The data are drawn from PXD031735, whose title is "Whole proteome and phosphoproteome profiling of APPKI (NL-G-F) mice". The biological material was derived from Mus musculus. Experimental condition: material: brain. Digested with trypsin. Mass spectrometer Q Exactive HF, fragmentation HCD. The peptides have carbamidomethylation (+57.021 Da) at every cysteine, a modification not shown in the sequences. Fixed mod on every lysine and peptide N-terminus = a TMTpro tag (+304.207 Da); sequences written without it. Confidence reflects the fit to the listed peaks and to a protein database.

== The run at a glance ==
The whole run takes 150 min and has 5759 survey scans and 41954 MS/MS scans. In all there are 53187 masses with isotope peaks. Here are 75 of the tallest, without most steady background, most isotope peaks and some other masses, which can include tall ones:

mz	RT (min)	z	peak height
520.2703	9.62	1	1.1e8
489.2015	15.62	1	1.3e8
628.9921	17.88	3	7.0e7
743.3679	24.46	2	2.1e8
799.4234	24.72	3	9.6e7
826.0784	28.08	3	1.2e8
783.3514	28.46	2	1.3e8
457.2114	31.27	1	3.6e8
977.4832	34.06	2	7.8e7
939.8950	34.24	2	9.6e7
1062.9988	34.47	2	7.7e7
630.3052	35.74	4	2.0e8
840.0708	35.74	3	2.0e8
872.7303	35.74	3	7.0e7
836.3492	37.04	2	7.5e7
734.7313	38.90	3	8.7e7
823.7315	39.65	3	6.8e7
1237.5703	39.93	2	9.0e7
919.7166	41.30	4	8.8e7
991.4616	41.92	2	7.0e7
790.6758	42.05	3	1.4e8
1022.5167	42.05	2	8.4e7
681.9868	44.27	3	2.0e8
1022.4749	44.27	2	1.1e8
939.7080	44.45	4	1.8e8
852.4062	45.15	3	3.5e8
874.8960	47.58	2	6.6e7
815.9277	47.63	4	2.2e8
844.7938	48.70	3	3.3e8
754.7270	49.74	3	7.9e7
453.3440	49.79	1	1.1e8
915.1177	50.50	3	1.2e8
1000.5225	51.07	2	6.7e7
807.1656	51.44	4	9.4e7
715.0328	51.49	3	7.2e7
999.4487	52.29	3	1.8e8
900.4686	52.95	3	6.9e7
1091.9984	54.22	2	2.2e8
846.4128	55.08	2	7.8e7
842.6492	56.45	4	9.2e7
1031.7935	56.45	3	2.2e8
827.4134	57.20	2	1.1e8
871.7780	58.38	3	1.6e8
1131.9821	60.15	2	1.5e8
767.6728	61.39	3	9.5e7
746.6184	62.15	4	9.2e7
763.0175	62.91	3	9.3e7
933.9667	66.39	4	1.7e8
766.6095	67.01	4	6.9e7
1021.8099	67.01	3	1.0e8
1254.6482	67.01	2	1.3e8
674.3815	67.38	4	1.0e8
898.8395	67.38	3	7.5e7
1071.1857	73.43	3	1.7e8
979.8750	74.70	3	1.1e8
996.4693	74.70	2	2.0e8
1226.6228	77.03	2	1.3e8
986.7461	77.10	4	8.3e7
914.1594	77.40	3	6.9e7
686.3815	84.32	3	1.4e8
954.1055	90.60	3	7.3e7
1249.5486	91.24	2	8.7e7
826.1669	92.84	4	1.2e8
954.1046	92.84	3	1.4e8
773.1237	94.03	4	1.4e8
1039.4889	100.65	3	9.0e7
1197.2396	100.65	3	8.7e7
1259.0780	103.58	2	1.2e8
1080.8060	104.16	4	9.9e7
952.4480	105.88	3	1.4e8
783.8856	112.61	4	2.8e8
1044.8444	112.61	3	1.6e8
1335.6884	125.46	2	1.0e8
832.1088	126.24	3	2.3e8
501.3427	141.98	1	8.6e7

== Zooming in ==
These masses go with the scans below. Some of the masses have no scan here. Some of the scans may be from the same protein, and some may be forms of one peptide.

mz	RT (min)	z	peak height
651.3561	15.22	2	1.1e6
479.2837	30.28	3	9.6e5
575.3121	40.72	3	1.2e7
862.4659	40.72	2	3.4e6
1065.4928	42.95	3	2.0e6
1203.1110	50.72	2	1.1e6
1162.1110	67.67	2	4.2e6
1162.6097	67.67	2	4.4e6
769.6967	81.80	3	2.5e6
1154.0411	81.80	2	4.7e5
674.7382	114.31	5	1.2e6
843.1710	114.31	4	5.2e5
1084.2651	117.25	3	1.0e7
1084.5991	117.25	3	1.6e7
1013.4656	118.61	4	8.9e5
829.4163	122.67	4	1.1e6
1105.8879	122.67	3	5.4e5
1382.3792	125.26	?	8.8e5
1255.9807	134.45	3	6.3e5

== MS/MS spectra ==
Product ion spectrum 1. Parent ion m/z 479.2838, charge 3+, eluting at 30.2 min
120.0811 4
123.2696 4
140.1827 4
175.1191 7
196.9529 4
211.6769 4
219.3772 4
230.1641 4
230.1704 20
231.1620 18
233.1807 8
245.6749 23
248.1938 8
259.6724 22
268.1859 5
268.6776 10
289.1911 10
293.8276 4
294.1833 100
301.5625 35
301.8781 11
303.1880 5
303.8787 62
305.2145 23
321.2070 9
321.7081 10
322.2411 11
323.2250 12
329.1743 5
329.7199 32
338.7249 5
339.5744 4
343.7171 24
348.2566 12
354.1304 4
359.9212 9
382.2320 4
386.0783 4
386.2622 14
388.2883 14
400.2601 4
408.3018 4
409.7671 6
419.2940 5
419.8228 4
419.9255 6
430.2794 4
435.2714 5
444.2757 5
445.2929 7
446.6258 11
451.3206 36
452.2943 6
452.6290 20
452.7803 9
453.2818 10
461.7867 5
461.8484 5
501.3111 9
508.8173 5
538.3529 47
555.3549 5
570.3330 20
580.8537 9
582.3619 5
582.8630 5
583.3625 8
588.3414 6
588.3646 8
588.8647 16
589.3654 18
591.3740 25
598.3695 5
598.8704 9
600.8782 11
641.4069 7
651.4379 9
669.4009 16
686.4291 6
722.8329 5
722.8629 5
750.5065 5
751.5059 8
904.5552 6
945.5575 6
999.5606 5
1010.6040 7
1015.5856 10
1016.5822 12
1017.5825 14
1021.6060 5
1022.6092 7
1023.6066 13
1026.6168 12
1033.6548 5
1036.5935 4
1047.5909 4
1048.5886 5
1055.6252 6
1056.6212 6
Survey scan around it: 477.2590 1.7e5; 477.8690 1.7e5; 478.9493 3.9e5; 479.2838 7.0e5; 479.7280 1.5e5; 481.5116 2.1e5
Peptide candidates:
#1 RGS[+79.9663]VLSK selected as M+1, probability 90%
Annotation: y1 451.3206 | y2 538.3529 | y3 651.4379 | y4 750.5065 | b1^2 231.1620 | b2^2 259.6724 | b2-NH3 501.3111 | b3-H3PO4^2 294.1833 | b4-H3PO4 686.4291 | b4-H3PO4^2 343.7171 | b5-H3PO4^2 400.2601 | whole tag 305.2145 | y4 M+1 751.5059

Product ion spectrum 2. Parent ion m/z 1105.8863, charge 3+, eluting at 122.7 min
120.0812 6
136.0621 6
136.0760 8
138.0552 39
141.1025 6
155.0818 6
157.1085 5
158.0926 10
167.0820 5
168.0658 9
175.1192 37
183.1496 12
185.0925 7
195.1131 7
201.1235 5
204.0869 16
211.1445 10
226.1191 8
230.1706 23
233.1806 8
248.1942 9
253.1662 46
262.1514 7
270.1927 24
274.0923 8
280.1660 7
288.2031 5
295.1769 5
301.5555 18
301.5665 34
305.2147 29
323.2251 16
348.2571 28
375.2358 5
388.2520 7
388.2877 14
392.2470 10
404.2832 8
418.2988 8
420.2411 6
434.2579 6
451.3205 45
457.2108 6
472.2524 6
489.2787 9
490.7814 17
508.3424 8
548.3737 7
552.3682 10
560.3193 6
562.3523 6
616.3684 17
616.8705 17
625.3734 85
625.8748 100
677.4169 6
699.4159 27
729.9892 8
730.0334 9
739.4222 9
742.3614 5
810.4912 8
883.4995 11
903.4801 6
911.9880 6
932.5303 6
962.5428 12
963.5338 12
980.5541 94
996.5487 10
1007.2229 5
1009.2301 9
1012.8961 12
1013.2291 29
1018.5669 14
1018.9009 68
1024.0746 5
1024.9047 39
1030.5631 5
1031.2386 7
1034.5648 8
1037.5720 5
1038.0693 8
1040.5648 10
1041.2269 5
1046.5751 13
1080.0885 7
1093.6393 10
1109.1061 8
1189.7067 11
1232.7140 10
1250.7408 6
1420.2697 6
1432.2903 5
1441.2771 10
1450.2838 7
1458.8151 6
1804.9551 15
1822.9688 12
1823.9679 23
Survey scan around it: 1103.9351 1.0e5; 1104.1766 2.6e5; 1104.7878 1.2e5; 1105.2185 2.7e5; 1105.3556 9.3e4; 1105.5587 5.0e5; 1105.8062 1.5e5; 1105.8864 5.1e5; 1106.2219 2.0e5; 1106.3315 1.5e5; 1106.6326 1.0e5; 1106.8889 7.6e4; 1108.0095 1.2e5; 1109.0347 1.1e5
Peptide candidates:
#1 M[+15.9949]S[+79.9663]RGSVGPAPSLS[+79.9663]ELDLRPPSPINLSR selected as M+2, probability 25%
#2 M[+15.9949]S[+79.9663]RGS[+79.9663]VGPAPSLSELDLRPPSPINLSR selected as M+2, probability 20%
#3 M[+15.9949]S[+79.9663]RGSVGPAPS[+79.9663]LSELDLRPPSPINLSR selected as M+2, probability 15%
#4 M[+15.9949]SRGS[+79.9663]VGPAPSLS[+79.9663]ELDLRPPSPINLSR selected as M+2, probability 15%
Annotation for the first candidate: y1 175.1192 | y2 262.1514 | y3 375.2358 | y4 489.2787 | y6 699.4159 | y8 883.4995 | y9 980.5541 | y9^2 490.7814 | y11^2 625.3734 | y13^2 739.4222 | y1-H2O 157.1085 | y1-NH3 158.0926 | y4-NH3 472.2524 | y9-H2O 962.5428 | y9-NH3 963.5338 | y10-NH3^2 560.3193 | y11-NH3 1232.7140 | y11-H2O^2 616.3684 | GPA internal 226.1191 | whole tag 305.2147 | y11-H2O^2 M+1 616.8705 | y11^2 M+1 625.8748

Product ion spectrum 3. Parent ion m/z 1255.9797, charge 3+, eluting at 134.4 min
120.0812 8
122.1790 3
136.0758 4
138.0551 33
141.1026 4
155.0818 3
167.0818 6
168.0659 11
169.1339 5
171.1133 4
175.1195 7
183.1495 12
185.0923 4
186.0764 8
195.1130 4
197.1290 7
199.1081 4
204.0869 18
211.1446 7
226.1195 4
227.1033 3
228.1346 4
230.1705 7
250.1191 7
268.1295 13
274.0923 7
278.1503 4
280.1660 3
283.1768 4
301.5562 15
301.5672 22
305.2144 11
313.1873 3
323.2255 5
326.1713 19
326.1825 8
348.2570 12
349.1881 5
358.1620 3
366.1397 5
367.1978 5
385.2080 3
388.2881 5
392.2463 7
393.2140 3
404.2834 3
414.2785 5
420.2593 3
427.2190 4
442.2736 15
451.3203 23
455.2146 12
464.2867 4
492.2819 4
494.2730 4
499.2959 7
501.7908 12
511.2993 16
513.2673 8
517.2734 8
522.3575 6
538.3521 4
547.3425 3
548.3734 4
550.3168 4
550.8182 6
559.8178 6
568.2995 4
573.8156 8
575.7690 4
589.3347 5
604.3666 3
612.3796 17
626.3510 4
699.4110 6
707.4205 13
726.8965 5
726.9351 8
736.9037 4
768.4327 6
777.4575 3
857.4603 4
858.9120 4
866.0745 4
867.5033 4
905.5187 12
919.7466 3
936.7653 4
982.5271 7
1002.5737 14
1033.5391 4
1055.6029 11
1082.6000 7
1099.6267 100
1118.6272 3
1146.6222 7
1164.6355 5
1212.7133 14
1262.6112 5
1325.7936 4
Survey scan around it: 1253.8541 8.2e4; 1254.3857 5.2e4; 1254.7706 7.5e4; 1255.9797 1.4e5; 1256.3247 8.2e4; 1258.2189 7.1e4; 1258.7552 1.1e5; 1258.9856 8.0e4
Peptide candidates:
#1 HGLSS[+79.9663]VDS[+79.9663]LPLDELPSTVQLLPPPTPVPAPAR selected as M+1, probability 80%
#2 HGLSS[+79.9663]VDS[+79.9663]LPLDELPSTVQ[+0.9840]LLPPPTPVPAPAR, probability 5%
Annotation for the first candidate: y1 175.1195 | y5 511.2993 | y7 707.4205 | y9 905.5187 | y10 1002.5737 | y10^2 501.7908 | y11 1099.6267 | y11^2 550.3168 | y12 1212.7133 | y13 1325.7936 | b1 442.2736 | b2 499.2959 | b3 612.3796 | b4 699.4110 | y3-NH3 326.1825 | y5-NH3 494.2730 | y11-NH3 1082.6000 | b5-H3PO4 768.4327 | b6-H3PO4 867.5033 | b7-H3PO4 982.5271 | b9-H3PO4 1262.6112 | b13-H3PO4^2 858.9120 | a1 414.2785 | PLD internal 326.1713 | LDE internal 358.1620 | PSTV internal 385.2080 | PPPT internal 393.2140 | ELPS internal 427.2190 | PLDE internal 455.2146 | PPTPV internal 492.2819 | PSTVQ internal 513.2673 | PLDEL internal 568.2995 | PPPTPV internal 589.3347 | PSTVQL internal 626.3510 | whole tag 305.2144 | y11^2 M+1 550.8182

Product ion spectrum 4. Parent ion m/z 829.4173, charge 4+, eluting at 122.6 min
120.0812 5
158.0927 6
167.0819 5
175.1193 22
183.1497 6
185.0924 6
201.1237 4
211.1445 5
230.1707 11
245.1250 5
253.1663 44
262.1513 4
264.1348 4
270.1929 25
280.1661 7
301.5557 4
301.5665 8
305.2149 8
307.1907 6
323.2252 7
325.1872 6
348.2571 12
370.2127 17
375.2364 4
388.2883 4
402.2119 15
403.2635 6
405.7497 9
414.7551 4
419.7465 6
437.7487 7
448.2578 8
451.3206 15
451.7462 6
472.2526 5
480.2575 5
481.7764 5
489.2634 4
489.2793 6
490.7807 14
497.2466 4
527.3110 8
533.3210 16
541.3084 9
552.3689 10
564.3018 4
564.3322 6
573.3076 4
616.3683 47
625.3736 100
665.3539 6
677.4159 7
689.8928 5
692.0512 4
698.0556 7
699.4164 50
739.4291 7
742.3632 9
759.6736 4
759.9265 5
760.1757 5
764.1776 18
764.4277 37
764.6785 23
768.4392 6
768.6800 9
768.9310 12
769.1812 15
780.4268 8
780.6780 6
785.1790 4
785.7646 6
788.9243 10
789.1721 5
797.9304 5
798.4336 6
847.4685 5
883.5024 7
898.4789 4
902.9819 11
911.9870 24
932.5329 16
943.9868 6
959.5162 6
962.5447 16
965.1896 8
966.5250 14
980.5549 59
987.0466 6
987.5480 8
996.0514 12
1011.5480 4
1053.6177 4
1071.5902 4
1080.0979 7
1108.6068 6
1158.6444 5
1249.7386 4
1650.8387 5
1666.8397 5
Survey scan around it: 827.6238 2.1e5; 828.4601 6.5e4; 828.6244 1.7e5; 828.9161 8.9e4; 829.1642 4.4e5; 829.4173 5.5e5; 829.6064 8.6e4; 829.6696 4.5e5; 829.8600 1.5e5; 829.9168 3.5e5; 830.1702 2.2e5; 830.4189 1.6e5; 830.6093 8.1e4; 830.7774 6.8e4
Peptide candidates:
#1 M[+15.9949]S[+79.9663]RGSVGPAPS[+79.9663]LSELDLRPPSPINLSR selected as M+1, probability 25%
#2 M[+15.9949]S[+79.9663]RGSVGPAPSLS[+79.9663]ELDLRPPSPINLSR selected as M+1, probability 20%
#3 M[+15.9949]SRGS[+79.9663]VGPAPS[+79.9663]LSELDLRPPSPINLSR selected as M+1, probability 15%
#4 M[+15.9949]S[+79.9663]RGS[+79.9663]VGPAPSLSELDLRPPSPINLSR selected as M+1, probability 15%
Annotation for the first candidate: y1 175.1193 | y2 262.1513 | y3 375.2364 | y4 489.2793 | y6 699.4164 | y8 883.5024 | y9 980.5549 | y9^2 490.7807 | y11 1249.7386 | y11^2 625.3736 | y13^2 739.4291 | y15^2 847.4685 | y1-NH3 158.0927 | y2-NH3 245.1250 | y4-NH3 472.2526 | y7-H2O 768.4392 | y9-H2O 962.5447 | y9-H2O^2 481.7764 | y11-H2O^2 616.3683 | y18-H3PO4^2 987.0466 | b7-H3PO4^2 489.2634 | b9-H3PO4^2 573.3076 | PIN internal 325.1872 | whole tag 305.2149 | y18-H3PO4^2 M+1 987.5480

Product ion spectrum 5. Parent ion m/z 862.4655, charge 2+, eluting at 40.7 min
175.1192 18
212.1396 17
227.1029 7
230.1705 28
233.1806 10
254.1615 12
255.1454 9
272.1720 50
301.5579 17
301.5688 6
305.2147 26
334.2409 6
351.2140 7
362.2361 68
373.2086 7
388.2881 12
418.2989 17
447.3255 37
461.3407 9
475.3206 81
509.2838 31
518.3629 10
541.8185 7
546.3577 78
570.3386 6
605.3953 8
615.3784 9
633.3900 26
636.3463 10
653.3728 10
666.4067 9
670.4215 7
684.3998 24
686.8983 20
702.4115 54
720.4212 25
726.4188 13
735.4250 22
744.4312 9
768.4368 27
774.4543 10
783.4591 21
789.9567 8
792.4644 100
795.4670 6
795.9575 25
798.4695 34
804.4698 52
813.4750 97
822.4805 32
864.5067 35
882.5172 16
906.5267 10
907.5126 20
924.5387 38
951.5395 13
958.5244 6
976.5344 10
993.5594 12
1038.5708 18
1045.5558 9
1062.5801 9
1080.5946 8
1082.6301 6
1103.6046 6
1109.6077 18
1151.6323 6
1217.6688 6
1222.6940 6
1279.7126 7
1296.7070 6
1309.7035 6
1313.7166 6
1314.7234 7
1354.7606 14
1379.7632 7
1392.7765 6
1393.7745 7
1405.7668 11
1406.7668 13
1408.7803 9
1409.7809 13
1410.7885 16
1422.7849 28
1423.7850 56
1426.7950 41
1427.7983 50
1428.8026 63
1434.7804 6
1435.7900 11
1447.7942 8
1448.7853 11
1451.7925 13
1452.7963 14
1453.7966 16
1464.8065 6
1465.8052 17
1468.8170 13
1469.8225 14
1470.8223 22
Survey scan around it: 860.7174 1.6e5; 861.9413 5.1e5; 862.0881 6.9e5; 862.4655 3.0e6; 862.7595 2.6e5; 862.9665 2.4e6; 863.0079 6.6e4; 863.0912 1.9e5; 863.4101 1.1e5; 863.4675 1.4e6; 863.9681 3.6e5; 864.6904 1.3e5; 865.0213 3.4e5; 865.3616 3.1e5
Peptide candidates:
#1 GLASS[+79.9663]PTGGALRPR, probability 98%
Annotation: y1 175.1192 | y2 272.1720 | y9 924.5387 | b1 362.2361 | b2 475.3206 | b3 546.3577 | b4 633.3900 | y2-H2O 254.1615 | y2-NH3 255.1454 | y9-H2O 906.5267 | y9-NH3 907.5126 | y10-H3PO4 993.5594 | y11-H3PO4 1080.5946 | y12-H3PO4 1151.6323 | b4-H2O 615.3784 | b5-H3PO4 702.4115 | b13-H3PO4^2 726.4188 | a1 334.2409 | a2 447.3255 | a3 518.3629 | a4 605.3953 | parent-H3PO4^2 813.4750 | whole tag 305.2147

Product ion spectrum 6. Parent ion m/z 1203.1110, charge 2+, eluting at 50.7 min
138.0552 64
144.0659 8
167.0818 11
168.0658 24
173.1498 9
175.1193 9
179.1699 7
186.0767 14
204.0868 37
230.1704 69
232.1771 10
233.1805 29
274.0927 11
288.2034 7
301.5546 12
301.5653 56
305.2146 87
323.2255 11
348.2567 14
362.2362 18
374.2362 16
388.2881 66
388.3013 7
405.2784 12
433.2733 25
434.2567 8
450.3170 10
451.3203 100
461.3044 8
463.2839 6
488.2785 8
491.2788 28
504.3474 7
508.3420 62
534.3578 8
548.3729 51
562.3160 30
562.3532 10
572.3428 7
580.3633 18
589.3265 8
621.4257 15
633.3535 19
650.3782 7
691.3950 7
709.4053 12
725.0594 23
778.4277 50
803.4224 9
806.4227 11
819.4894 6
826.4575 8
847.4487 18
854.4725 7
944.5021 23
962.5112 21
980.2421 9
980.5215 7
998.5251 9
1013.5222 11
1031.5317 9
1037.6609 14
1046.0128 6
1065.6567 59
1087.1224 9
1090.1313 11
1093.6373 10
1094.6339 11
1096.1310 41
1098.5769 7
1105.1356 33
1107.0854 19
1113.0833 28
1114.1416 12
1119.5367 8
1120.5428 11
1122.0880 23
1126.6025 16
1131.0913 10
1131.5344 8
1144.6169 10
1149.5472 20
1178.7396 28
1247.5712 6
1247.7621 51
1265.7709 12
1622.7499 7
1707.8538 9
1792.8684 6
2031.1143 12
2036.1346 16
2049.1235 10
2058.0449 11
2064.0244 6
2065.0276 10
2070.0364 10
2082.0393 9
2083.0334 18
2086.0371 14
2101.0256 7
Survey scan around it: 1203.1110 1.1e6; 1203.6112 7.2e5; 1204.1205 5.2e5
Peptide candidates:
#1 GEAAKLS[+79.9663]PSS[+79.9663]EEK, probability 80%
#2 GEAAKLS[+79.9663]PS[+79.9663]SEEK, probability 10%
#3 GEAAKLSPS[+79.9663]S[+79.9663]EEK, probability 5%
Annotation for the first candidate: y1 451.3203 | y2 580.3633 | y3 709.4053 | b1 362.2362 | b2 491.2788 | b3 562.3160 | b4 633.3535 | b5 1065.6567 | b6 1178.7396 | y2-H2O 562.3532 | y3-H2O 691.3950 | y4-H3PO4 778.4277 | y6-H3PO4 962.5112 | b7-H3PO4 1247.7621 | a2 463.2839 | a5 1037.6609 | whole tag 305.2146

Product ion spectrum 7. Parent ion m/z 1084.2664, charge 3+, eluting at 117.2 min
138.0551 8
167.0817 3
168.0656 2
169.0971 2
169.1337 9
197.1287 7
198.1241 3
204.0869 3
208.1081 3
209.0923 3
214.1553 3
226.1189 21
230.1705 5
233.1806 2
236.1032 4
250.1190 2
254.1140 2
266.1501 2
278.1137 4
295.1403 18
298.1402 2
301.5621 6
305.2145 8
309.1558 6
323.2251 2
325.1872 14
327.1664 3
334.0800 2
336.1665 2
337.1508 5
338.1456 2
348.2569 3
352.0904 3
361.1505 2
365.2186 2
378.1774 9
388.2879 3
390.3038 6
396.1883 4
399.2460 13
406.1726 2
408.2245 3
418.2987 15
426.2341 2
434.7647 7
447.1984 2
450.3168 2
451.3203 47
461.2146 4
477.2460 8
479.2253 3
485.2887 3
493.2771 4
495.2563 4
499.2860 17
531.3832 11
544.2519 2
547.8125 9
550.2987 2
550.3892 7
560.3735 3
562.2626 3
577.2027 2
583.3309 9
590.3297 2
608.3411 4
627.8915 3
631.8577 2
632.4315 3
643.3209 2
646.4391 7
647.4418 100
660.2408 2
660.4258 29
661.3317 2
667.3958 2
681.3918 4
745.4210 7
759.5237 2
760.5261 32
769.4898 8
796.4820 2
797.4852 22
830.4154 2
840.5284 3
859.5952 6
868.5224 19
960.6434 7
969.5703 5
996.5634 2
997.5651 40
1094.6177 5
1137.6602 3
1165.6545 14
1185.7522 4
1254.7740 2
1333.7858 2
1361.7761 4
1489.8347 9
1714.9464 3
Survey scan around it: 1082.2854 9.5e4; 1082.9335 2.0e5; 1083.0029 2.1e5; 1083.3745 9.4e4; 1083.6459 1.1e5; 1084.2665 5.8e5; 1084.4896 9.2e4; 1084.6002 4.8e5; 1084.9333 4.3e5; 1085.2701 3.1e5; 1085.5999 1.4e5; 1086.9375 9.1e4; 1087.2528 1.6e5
Peptide candidates:
#1 LLEHAEPAPVQPQPSS[+79.9663]PQTVLPVK, probability 95%
Annotation: y1 451.3203 | y2 550.3892 | y3 647.4418 | y4 760.5261 | y5 859.5952 | y6 960.6434 | y8 1185.7522 | b1 418.2987 | b2 531.3832 | b3 660.4258 | b4 797.4852 | b4^2 399.2460 | b5 868.5224 | b5^2 434.7647 | b6 997.5651 | b6^2 499.2860 | b7 1094.6177 | b7^2 547.8125 | b8 1165.6545 | b8^2 583.3309 | b9^2 631.8577 | b10 1361.7761 | b10^2 681.3918 | b11 1489.8347 | b11^2 745.4210 | b13 1714.9464 | y9-H3PO4 1254.7740 | y9-H3PO4^2 627.8915 | a1 390.3038 | a3 632.4315 | a4 769.4898 | a5 840.5284 | a6 969.5703 | a8 1137.6602 | a10 1333.7858 | PA internal 169.0971 | PV-CO internal 169.1337 | PV internal 197.1287 | QP-CO internal 198.1241 | QP internal 226.1189 | PAP internal 266.1501 | AEP internal 298.1402 | PQT-H2O internal 309.1558 | PVQ internal 325.1872 | PQT internal 327.1664 | PSS[+79.9663]-H2O internal 334.0800 | EHA internal 338.1456 | PSS[+79.9663] internal 352.0904 | PAPV internal 365.2186 | PQTV internal 426.2341 | PAPVQ internal 493.2771 | PVQPQ internal 550.2987 | PQPSS[+79.9663] internal 577.2027 | PAPVQP internal 590.3297 | whole tag 305.2145

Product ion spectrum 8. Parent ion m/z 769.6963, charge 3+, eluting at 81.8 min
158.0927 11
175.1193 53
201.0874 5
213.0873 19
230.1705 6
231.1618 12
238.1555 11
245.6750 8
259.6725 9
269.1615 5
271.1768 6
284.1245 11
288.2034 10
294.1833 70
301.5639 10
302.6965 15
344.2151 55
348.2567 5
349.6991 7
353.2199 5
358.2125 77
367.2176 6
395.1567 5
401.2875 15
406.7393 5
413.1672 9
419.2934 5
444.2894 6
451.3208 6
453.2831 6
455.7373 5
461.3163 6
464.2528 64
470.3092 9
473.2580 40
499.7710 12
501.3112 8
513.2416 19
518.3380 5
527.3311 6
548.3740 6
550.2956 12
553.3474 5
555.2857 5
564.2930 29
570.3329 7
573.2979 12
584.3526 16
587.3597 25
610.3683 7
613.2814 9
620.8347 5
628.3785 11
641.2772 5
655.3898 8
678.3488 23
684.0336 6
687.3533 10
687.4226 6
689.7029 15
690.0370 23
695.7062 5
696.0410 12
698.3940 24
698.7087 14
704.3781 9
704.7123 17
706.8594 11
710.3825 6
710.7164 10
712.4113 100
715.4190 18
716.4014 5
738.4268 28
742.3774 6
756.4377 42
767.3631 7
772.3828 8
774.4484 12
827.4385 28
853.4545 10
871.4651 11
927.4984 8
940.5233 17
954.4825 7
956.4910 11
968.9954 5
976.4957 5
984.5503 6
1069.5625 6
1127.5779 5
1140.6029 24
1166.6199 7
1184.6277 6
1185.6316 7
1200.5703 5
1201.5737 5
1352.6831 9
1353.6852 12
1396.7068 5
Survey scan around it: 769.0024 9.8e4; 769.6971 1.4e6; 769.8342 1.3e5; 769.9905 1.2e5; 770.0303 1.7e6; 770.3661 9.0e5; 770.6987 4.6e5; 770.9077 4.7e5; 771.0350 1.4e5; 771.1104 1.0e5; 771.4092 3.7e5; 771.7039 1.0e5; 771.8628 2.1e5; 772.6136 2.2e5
Peptide candidates:
#1 RGS[+79.9663]QPDAELDGAGTS[+79.9663]LLR, probability 90%
#2 RGS[+79.9663]QPDAELDGAGT[+79.9663]SLLR, probability 5%
Annotation for the first candidate: y1 175.1193 | y2 288.2034 | y3 401.2875 | b1 461.3163 | b1^2 231.1618 | b2 518.3380 | b2^2 259.6725 | b6^2 513.2416 | b8^2 613.2814 | y1-NH3 158.0927 | y2-NH3 271.1768 | y4-H3PO4 470.3092 | y6-H3PO4 628.3785 | y8-H3PO4 756.4377 | y9-H3PO4 871.4651 | y10-H3PO4 984.5503 | y12-H3PO4 1184.6277 | y14-H3PO4 1396.7068 | b2-NH3 501.3112 | b3-H3PO4 587.3597 | b3-H3PO4^2 294.1833 | b4-H3PO4 715.4190 | b4-H3PO4^2 358.2125 | b5-H3PO4^2 406.7393 | b6-H3PO4 927.4984 | b6-H3PO4^2 464.2528 | b7-H3PO4^2 499.7710 | b8-H3PO4 1127.5779 | b8-H3PO4^2 564.2930 | b9-H3PO4^2 620.8347 | b10-H3PO4^2 678.3488 | b11-H3PO4^2 706.8594 | b12-H3PO4^2 742.3774 | AE internal 201.0874 | PD internal 213.0873 | PDA internal 284.1245 | PDAE internal 413.1672 | PDAELD internal 641.2772 | y12-H3PO4 M+1 1185.6316

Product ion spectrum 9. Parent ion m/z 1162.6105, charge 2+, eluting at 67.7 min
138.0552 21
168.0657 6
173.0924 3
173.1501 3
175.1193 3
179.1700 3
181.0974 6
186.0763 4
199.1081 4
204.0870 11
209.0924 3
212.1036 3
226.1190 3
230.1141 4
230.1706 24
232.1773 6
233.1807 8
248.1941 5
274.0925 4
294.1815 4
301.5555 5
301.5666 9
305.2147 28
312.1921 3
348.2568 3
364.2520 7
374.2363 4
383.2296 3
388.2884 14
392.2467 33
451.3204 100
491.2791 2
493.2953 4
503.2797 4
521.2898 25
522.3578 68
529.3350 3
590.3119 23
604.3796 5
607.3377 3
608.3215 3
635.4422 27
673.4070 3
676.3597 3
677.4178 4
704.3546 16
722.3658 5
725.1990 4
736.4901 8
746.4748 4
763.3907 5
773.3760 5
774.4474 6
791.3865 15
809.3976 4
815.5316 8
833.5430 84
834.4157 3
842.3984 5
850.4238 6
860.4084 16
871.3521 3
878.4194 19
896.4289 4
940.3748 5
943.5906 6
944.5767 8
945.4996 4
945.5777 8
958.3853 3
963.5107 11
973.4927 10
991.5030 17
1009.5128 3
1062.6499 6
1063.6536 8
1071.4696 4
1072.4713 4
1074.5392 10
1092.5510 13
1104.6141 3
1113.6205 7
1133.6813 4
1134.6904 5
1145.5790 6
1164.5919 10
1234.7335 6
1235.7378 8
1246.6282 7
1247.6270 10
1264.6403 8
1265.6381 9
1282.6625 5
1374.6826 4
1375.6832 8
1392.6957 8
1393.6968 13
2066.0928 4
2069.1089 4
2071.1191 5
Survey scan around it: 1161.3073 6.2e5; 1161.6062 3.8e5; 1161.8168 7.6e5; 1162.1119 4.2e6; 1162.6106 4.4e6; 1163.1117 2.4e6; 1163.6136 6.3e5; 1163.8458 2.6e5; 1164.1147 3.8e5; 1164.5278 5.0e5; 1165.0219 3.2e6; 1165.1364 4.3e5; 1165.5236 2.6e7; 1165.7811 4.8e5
Peptide candidates:
#1 SESNSS[+79.9663]ITATQPTLAK selected as M+1, probability 65%
#2 SESNS[+79.9663]SITATQPTLAK selected as M+1, probability 25%
#3 SESNSSIT[+79.9663]ATQPTLAK selected as M+1, probability 5%
Annotation for the first candidate: y1 451.3204 | y2 522.3578 | y3 635.4422 | y4 736.4901 | y5 833.5430 | y7 1062.6499 | y8 1133.6813 | y9 1234.7335 | b1 392.2467 | b2 521.2898 | b3 608.3215 | b4 722.3658 | b5 809.3976 | y5-H2O 815.5316 | y6-H2O 943.5906 | y6-NH3 944.5767 | b2-H2O 503.2797 | b3-H2O 590.3119 | b4-H2O 704.3546 | b5-H2O 791.3865 | b6-H3PO4 878.4194 | b6-H2O 958.3853 | b7-H3PO4 991.5030 | b7-H2O 1071.4696 | b8-H3PO4 1092.5510 | b10-H3PO4 1264.6403 | b11-H3PO4 1392.6957 | a1 364.2520 | a2 493.2953 | TA internal 173.0924 | PT-H2O internal 181.0974 | PT internal 199.1081 | TQ-H2O internal 212.1036 | QP internal 226.1190 | TQ internal 230.1141 | PTL-H2O internal 294.1815 | PTL internal 312.1921 | PTLA internal 383.2296 | whole tag 305.2147 | y6-NH3 M+1 945.5777 | y7 M+1 1063.6536 | b7-H2O M+1 1072.4713 | y8 M+1 1134.6904 | y9 M+1 1235.7378 | b10-H3PO4 M+1 1265.6381 | b11-H3PO4 M+1 1393.6968

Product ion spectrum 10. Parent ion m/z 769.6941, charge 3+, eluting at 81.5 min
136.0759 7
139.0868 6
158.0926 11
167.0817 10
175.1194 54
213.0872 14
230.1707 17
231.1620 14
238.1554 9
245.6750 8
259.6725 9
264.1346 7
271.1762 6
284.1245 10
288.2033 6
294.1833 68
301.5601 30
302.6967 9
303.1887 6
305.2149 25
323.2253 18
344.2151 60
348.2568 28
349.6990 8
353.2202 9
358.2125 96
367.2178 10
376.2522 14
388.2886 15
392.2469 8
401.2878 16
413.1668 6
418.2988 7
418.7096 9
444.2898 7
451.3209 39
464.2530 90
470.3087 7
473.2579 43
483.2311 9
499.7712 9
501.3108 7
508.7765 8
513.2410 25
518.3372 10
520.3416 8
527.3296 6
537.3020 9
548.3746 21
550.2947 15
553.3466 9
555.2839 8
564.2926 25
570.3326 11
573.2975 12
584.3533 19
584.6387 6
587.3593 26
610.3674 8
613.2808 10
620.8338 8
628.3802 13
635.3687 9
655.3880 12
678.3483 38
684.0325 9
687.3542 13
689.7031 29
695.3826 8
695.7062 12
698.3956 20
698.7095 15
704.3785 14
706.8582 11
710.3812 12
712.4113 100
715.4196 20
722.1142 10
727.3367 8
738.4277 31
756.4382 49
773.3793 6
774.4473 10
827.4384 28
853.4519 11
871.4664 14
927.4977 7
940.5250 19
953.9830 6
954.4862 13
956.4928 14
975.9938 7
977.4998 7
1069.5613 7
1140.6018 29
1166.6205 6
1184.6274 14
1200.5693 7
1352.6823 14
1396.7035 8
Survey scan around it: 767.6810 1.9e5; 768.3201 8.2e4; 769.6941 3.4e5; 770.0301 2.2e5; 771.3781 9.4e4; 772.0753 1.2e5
The same precursor as scan 8 and at about the same time. Recurring here: scan 8's b1^2, b2, b2^2, b6^2, b8^2, y1, y2 and y3.
Peptide candidates:
#1 RGS[+79.9663]QPDAELDGAGTS[+79.9663]LLR, probability 90%
#2 RGS[+79.9663]QPDAELDGAGT[+79.9663]SLLR, probability 10%
Annotation for the first candidate: y1 175.1194 | y2 288.2033 | y3 401.2878 | b1^2 231.1620 | b2 518.3372 | b2^2 259.6725 | b6^2 513.2410 | b8^2 613.2808 | b10^2 727.3367 | y1-NH3 158.0926 | y2-NH3 271.1762 | y4-H3PO4 470.3087 | y6-H3PO4 628.3802 | y8-H3PO4 756.4382 | y8-H2O^2 418.7096 | y9-H3PO4 871.4664 | y12-H3PO4 1184.6274 | y14-H3PO4 1396.7035 | b2-NH3 501.3108 | b3-H3PO4 587.3593 | b3-H3PO4^2 294.1833 | b4-H3PO4 715.4196 | b4-H3PO4^2 358.2125 | b6-H3PO4 927.4977 | b6-H3PO4^2 464.2530 | b7-H3PO4^2 499.7712 | b8-H3PO4^2 564.2926 | b9-H3PO4^2 620.8338 | b10-H3PO4^2 678.3483 | b11-H3PO4^2 706.8582 | PDA internal 284.1245 | PDAE internal 413.1668 | whole tag 305.2149

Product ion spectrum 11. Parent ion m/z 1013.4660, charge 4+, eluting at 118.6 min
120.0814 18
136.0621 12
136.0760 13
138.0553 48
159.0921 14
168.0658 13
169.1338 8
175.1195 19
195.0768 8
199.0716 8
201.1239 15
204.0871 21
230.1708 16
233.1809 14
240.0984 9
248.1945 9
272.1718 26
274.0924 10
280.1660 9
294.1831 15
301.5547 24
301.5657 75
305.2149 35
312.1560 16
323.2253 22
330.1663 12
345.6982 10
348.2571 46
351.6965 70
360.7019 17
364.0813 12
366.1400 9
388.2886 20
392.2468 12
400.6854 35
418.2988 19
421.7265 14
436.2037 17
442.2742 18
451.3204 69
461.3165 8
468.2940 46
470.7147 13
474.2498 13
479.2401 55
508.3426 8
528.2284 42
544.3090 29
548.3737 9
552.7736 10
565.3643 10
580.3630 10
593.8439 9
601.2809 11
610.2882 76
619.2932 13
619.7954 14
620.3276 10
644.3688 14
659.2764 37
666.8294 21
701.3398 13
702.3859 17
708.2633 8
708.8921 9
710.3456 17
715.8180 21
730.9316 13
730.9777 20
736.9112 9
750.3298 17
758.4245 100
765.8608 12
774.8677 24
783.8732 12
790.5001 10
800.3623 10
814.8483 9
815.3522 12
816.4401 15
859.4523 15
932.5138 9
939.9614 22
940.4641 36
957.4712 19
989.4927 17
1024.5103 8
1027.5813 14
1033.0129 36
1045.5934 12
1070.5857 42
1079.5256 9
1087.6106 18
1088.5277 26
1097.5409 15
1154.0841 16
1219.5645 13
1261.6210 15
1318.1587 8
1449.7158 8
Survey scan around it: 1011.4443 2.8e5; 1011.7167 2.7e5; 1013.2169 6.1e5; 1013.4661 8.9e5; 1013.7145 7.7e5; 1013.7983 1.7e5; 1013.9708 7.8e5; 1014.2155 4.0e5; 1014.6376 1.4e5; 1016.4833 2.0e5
Peptide candidates:
#1 RGS[+79.9663]DAS[+79.9663]DFDISEIQ[+0.9840]SVCSDVETVPQTHRPVPR selected as M+1, probability 45%
#2 RGS[+79.9663]DAS[+79.9663]DFDISEIQSVCSDVETVPQTHRPVPR selected as M+2, probability 45%
Annotation for the first candidate: y1 175.1195 | y2 272.1718 | y4 468.2940 | y9 1087.6106 | y9^2 544.3090 | y10^2 593.8439 | y11^2 644.3688 | y12^2 708.8921 | y13^2 758.4245 | y15^2 859.4523 | y22^2 1261.6210 | y23^2 1318.1587 | b1 461.3165 | b4 800.3623 | b4^2 400.6854 | b5^2 436.2037 | b9^2 708.2633 | y9-NH3 1070.5857 | y19-NH3^2 1088.5277 | b3-H3PO4^2 294.1831 | b4-H3PO4 702.3859 | b4-H3PO4^2 351.6965 | b6-H3PO4^2 470.7147 | b7-H3PO4^2 528.2284 | b9-H3PO4^2 659.2764 | b10-H3PO4^2 715.8180 | ISE-H2O internal 312.1560 | ISE internal 330.1663 | PQTHR internal 620.3276 | imm. F 120.0814 | whole tag 305.2149

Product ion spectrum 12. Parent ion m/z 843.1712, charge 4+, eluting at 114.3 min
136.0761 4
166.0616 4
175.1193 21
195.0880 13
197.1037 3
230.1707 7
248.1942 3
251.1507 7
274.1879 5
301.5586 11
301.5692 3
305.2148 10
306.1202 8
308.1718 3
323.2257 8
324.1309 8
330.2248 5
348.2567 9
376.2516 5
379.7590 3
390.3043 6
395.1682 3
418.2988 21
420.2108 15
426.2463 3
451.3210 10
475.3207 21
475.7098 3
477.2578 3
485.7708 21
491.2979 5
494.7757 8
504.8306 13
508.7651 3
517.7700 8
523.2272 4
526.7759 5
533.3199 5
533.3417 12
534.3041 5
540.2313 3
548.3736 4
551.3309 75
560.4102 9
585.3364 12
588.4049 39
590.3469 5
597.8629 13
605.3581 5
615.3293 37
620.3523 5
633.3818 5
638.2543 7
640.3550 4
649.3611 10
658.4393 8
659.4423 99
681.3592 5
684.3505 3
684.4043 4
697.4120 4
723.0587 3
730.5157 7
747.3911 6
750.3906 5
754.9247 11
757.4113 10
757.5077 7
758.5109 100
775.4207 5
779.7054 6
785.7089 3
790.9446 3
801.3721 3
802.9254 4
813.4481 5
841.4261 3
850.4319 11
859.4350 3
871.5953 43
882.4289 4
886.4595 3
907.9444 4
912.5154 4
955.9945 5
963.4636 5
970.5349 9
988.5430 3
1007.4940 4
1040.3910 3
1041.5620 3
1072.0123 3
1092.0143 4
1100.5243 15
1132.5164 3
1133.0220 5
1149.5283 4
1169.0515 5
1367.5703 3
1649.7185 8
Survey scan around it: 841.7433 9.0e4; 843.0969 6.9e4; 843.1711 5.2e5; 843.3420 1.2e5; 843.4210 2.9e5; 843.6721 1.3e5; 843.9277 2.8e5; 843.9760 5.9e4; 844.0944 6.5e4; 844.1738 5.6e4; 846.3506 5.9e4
Peptide candidates:
#1 LGIAVIHGEAQDAESDLVDGRHS[+79.9663]PPM[+15.9949]VR, probability 98%
Annotation: y1 175.1193 | y2 274.1879 | y5 615.3293 | y5^2 308.1718 | y9 1132.5164 | b1 418.2988 | b2 475.3207 | b3 588.4049 | b4 659.4423 | b5 758.5109 | b6 871.5953 | b7^2 504.8306 | b8^2 533.3417 | b9^2 597.8629 | b10^2 633.3818 | b11^2 697.4120 | b12^2 754.9247 | b16^2 955.9945 | y5-CH4SO 551.3309 | y6-H3PO4 684.3505 | y9-H3PO4^2 517.7700 | y12-H3PO4^2 681.3592 | y16-H3PO4^2 882.4289 | a1 390.3043 | a3 560.4102 | a5 730.5157 | HG internal 195.0880 | IH internal 251.1507 | HGE-H2O internal 306.1202 | HGE internal 324.1309 | HGEA internal 395.1682 | whole tag 305.2148

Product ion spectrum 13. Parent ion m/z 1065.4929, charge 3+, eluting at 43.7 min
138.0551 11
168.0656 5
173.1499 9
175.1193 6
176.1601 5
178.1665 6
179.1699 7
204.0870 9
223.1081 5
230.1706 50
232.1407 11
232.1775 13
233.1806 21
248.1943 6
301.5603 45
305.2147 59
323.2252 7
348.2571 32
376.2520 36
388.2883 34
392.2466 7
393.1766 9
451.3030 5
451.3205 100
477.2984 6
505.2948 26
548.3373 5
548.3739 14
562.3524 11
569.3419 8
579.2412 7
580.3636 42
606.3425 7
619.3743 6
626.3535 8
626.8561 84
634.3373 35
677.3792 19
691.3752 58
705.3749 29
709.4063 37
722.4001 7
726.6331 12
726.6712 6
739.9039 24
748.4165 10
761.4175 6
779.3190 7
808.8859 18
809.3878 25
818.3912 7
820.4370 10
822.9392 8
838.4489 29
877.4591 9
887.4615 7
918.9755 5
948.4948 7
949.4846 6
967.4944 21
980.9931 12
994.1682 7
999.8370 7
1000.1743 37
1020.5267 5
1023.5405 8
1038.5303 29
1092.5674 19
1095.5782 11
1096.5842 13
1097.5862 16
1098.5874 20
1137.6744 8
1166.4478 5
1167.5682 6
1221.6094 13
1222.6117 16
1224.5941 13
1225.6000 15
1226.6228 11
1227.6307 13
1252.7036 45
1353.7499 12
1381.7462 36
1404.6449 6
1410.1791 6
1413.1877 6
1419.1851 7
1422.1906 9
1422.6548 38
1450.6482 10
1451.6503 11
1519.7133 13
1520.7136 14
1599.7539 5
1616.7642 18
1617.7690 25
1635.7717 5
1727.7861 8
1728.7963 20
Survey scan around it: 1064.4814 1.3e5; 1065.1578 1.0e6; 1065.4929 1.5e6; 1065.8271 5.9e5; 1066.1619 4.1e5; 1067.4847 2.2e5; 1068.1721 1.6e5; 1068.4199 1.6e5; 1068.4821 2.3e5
Peptide candidates: no confident match

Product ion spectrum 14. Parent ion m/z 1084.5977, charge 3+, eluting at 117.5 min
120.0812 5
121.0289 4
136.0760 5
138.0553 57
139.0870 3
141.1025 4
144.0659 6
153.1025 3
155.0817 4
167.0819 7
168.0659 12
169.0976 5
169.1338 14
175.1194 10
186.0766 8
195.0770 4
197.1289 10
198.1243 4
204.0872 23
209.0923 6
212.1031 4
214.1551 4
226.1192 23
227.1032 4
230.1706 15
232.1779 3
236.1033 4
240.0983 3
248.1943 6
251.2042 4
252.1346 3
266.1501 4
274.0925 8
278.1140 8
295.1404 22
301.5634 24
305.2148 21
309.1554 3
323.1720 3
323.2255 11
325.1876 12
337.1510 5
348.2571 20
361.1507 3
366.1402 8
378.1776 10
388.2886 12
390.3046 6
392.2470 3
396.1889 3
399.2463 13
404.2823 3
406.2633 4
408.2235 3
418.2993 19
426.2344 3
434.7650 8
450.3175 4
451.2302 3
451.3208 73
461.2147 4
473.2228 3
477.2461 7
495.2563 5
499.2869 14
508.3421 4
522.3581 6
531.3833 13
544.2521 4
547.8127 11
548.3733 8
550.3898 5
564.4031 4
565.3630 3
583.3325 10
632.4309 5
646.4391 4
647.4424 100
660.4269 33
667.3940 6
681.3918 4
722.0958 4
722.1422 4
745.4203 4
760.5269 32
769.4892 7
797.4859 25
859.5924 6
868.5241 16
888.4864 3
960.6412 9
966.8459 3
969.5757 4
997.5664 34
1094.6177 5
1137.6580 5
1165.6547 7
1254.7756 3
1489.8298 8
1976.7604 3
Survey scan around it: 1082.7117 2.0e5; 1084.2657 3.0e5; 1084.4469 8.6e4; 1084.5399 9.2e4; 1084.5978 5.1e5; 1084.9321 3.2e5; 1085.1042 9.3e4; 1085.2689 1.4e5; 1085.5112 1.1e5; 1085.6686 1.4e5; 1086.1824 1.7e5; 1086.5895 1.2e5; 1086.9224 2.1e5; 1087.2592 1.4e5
Peptide candidates:
#1 LLEHAEPAPVQPQPSS[+79.9663]PQTVLPVK selected as M+1, probability 80%
#2 LLEHAEPAPVQPQPS[+79.9663]SPQTVLPVK selected as M+1, probability 15%
Annotation for the first candidate: y1 451.3208 | y2 550.3898 | y3 647.4424 | y4 760.5269 | y5 859.5924 | y6 960.6412 | b1 418.2993 | b2 531.3833 | b3 660.4269 | b4 797.4859 | b4^2 399.2463 | b5 868.5241 | b5^2 434.7650 | b6 997.5664 | b6^2 499.2869 | b7 1094.6177 | b7^2 547.8127 | b8 1165.6547 | b8^2 583.3325 | b10^2 681.3918 | b11 1489.8298 | b11^2 745.4203 | y9-H3PO4 1254.7756 | a1 390.3046 | a3 632.4309 | a4 769.4892 | a6 969.5757 | a8 1137.6580 | PA-CO internal 141.1025 | PA internal 169.0976 | PV-CO internal 169.1338 | PV internal 197.1289 | QP-CO internal 198.1243 | EP-H2O internal 209.0923 | QP internal 226.1192 | EP internal 227.1032 | PAP internal 266.1501 | PQP internal 323.1720 | PVQ internal 325.1876 | PQTV internal 426.2344 | LEHA internal 451.2302 | whole tag 305.2148

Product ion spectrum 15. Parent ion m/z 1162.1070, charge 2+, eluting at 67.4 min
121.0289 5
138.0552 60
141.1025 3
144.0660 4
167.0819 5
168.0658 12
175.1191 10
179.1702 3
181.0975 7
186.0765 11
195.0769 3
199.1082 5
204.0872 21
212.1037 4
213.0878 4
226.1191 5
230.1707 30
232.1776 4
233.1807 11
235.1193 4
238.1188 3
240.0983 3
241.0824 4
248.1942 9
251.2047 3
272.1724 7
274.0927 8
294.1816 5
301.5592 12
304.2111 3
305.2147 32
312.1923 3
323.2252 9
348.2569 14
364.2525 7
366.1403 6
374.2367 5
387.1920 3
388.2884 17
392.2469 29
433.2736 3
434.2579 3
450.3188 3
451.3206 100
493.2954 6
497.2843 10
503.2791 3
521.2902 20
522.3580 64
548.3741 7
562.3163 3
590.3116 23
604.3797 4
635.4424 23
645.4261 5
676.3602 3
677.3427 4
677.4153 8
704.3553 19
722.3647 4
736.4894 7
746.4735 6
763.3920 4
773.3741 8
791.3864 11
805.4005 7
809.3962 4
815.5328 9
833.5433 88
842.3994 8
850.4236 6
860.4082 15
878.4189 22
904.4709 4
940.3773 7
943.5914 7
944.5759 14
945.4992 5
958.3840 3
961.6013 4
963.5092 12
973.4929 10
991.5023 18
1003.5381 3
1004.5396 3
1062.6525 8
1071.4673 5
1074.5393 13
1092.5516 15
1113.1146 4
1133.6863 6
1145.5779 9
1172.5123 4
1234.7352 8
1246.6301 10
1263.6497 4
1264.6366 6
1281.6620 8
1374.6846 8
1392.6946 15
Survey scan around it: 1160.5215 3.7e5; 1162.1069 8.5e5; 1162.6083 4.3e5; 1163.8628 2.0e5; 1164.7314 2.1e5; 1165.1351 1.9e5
Peptide candidates:
#1 SESNSS[+79.9663]ITATQPTLAK, probability 75%
#2 SESNS[+79.9663]SITATQPTLAK, probability 15%
Annotation for the first candidate: y1 451.3206 | y2 522.3580 | y3 635.4424 | y4 736.4894 | y5 833.5433 | y6 961.6013 | y7 1062.6525 | y8 1133.6863 | y9 1234.7352 | b1 392.2469 | b2 521.2902 | b4 722.3647 | b5 809.3962 | y5-H2O 815.5328 | y6-H2O 943.5914 | y6-NH3 944.5759 | b2-H2O 503.2791 | b3-H2O 590.3116 | b4-H2O 704.3553 | b5-H2O 791.3864 | b6-H3PO4 878.4189 | b6-H2O 958.3840 | b7-H3PO4 991.5023 | b7-H2O 1071.4673 | b8-H3PO4 1092.5516 | b8-H2O 1172.5123 | b10-H3PO4 1264.6366 | b11-H3PO4 1392.6946 | a1 364.2525 | a2 493.2954 | parent-H3PO4^2 1113.1146 | PT-H2O internal 181.0975 | PT internal 199.1082 | QP internal 226.1191 | PTL-H2O internal 294.1816 | PTL internal 312.1923 | whole tag 305.2147

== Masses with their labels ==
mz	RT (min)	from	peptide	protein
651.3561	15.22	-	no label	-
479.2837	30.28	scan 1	RGS[+79.9663]VLSK selected as M+1	-
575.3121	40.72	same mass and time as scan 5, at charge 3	GLASS[+79.9663]PTGGALRPR	Prrt3
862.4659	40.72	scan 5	GLASS[+79.9663]PTGGALRPR	Prrt3
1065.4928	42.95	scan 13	no label	-
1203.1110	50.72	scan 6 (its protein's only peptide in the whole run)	GEAAKLS[+79.9663]PSS[+79.9663]EEK (site uncertain)	Dnajb2 (rests on one peptide)
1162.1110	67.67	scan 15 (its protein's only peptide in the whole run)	SESNSS[+79.9663]ITATQPTLAK (site uncertain)	Dst (rests on one peptide)
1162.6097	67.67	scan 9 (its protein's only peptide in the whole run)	SESNSS[+79.9663]ITATQPTLAK selected as M+1 (site uncertain)	Dst (rests on one peptide)
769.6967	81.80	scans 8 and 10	RGS[+79.9663]QPDAELDGAGTS[+79.9663]LLR (site uncertain)	Prrt3
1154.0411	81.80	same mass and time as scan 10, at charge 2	RGS[+79.9663]QPDAELDGAGTS[+79.9663]LLR (site uncertain)	Prrt3
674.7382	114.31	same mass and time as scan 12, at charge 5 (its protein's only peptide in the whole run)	LGIAVIHGEAQDAESDLVDGRHS[+79.9663]PPM[+15.9949]VR	Prpsap2 (rests on one peptide)
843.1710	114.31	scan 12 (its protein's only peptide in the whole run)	LGIAVIHGEAQDAESDLVDGRHS[+79.9663]PPM[+15.9949]VR	Prpsap2 (rests on one peptide)
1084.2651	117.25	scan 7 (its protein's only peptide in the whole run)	LLEHAEPAPVQPQPSS[+79.9663]PQTVLPVK	Ube3b (rests on one peptide)
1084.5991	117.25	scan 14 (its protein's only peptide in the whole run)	LLEHAEPAPVQPQPSS[+79.9663]PQTVLPVK selected as M+1 (site uncertain)	Ube3b (rests on one peptide)
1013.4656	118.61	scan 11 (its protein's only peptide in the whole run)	RGS[+79.9663]DAS[+79.9663]DFDISEIQ[+0.9840]SVCSDVETVPQTHRPVPR selected as M+1 (uncertain)	Dst (rests on one peptide)
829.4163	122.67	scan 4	M[+15.9949]S[+79.9663]RGSVGPAPS[+79.9663]LSELDLRPPSPINLSR selected as M+1 (only a guess)	Prrt3, if the peptide is right
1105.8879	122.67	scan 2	M[+15.9949]S[+79.9663]RGSVGPAPSLS[+79.9663]ELDLRPPSPINLSR selected as M+2 (only a guess)	Prrt3, if the peptide is right
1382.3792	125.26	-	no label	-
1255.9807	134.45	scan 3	HGLSS[+79.9663]VDS[+79.9663]LPLDELPSTVQLLPPPTPVPAPAR selected as M+1 (uncertain)	Prrt3

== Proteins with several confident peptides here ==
- Scans 3, 5, 8 and 10: 3 peptides of Proline-rich transmembrane protein 3 (Prrt3, Q6PE13). These scans cover residues 829-860 and 913-944 of its 971 residues. Scans 2 and 4 may belong here too.
- Scans 9, 11 and 15: 2 peptides of Dystonin (Dst, Q91ZU6). These scans cover residues 7184-7199 and 7331-7362 of its 7393 residues.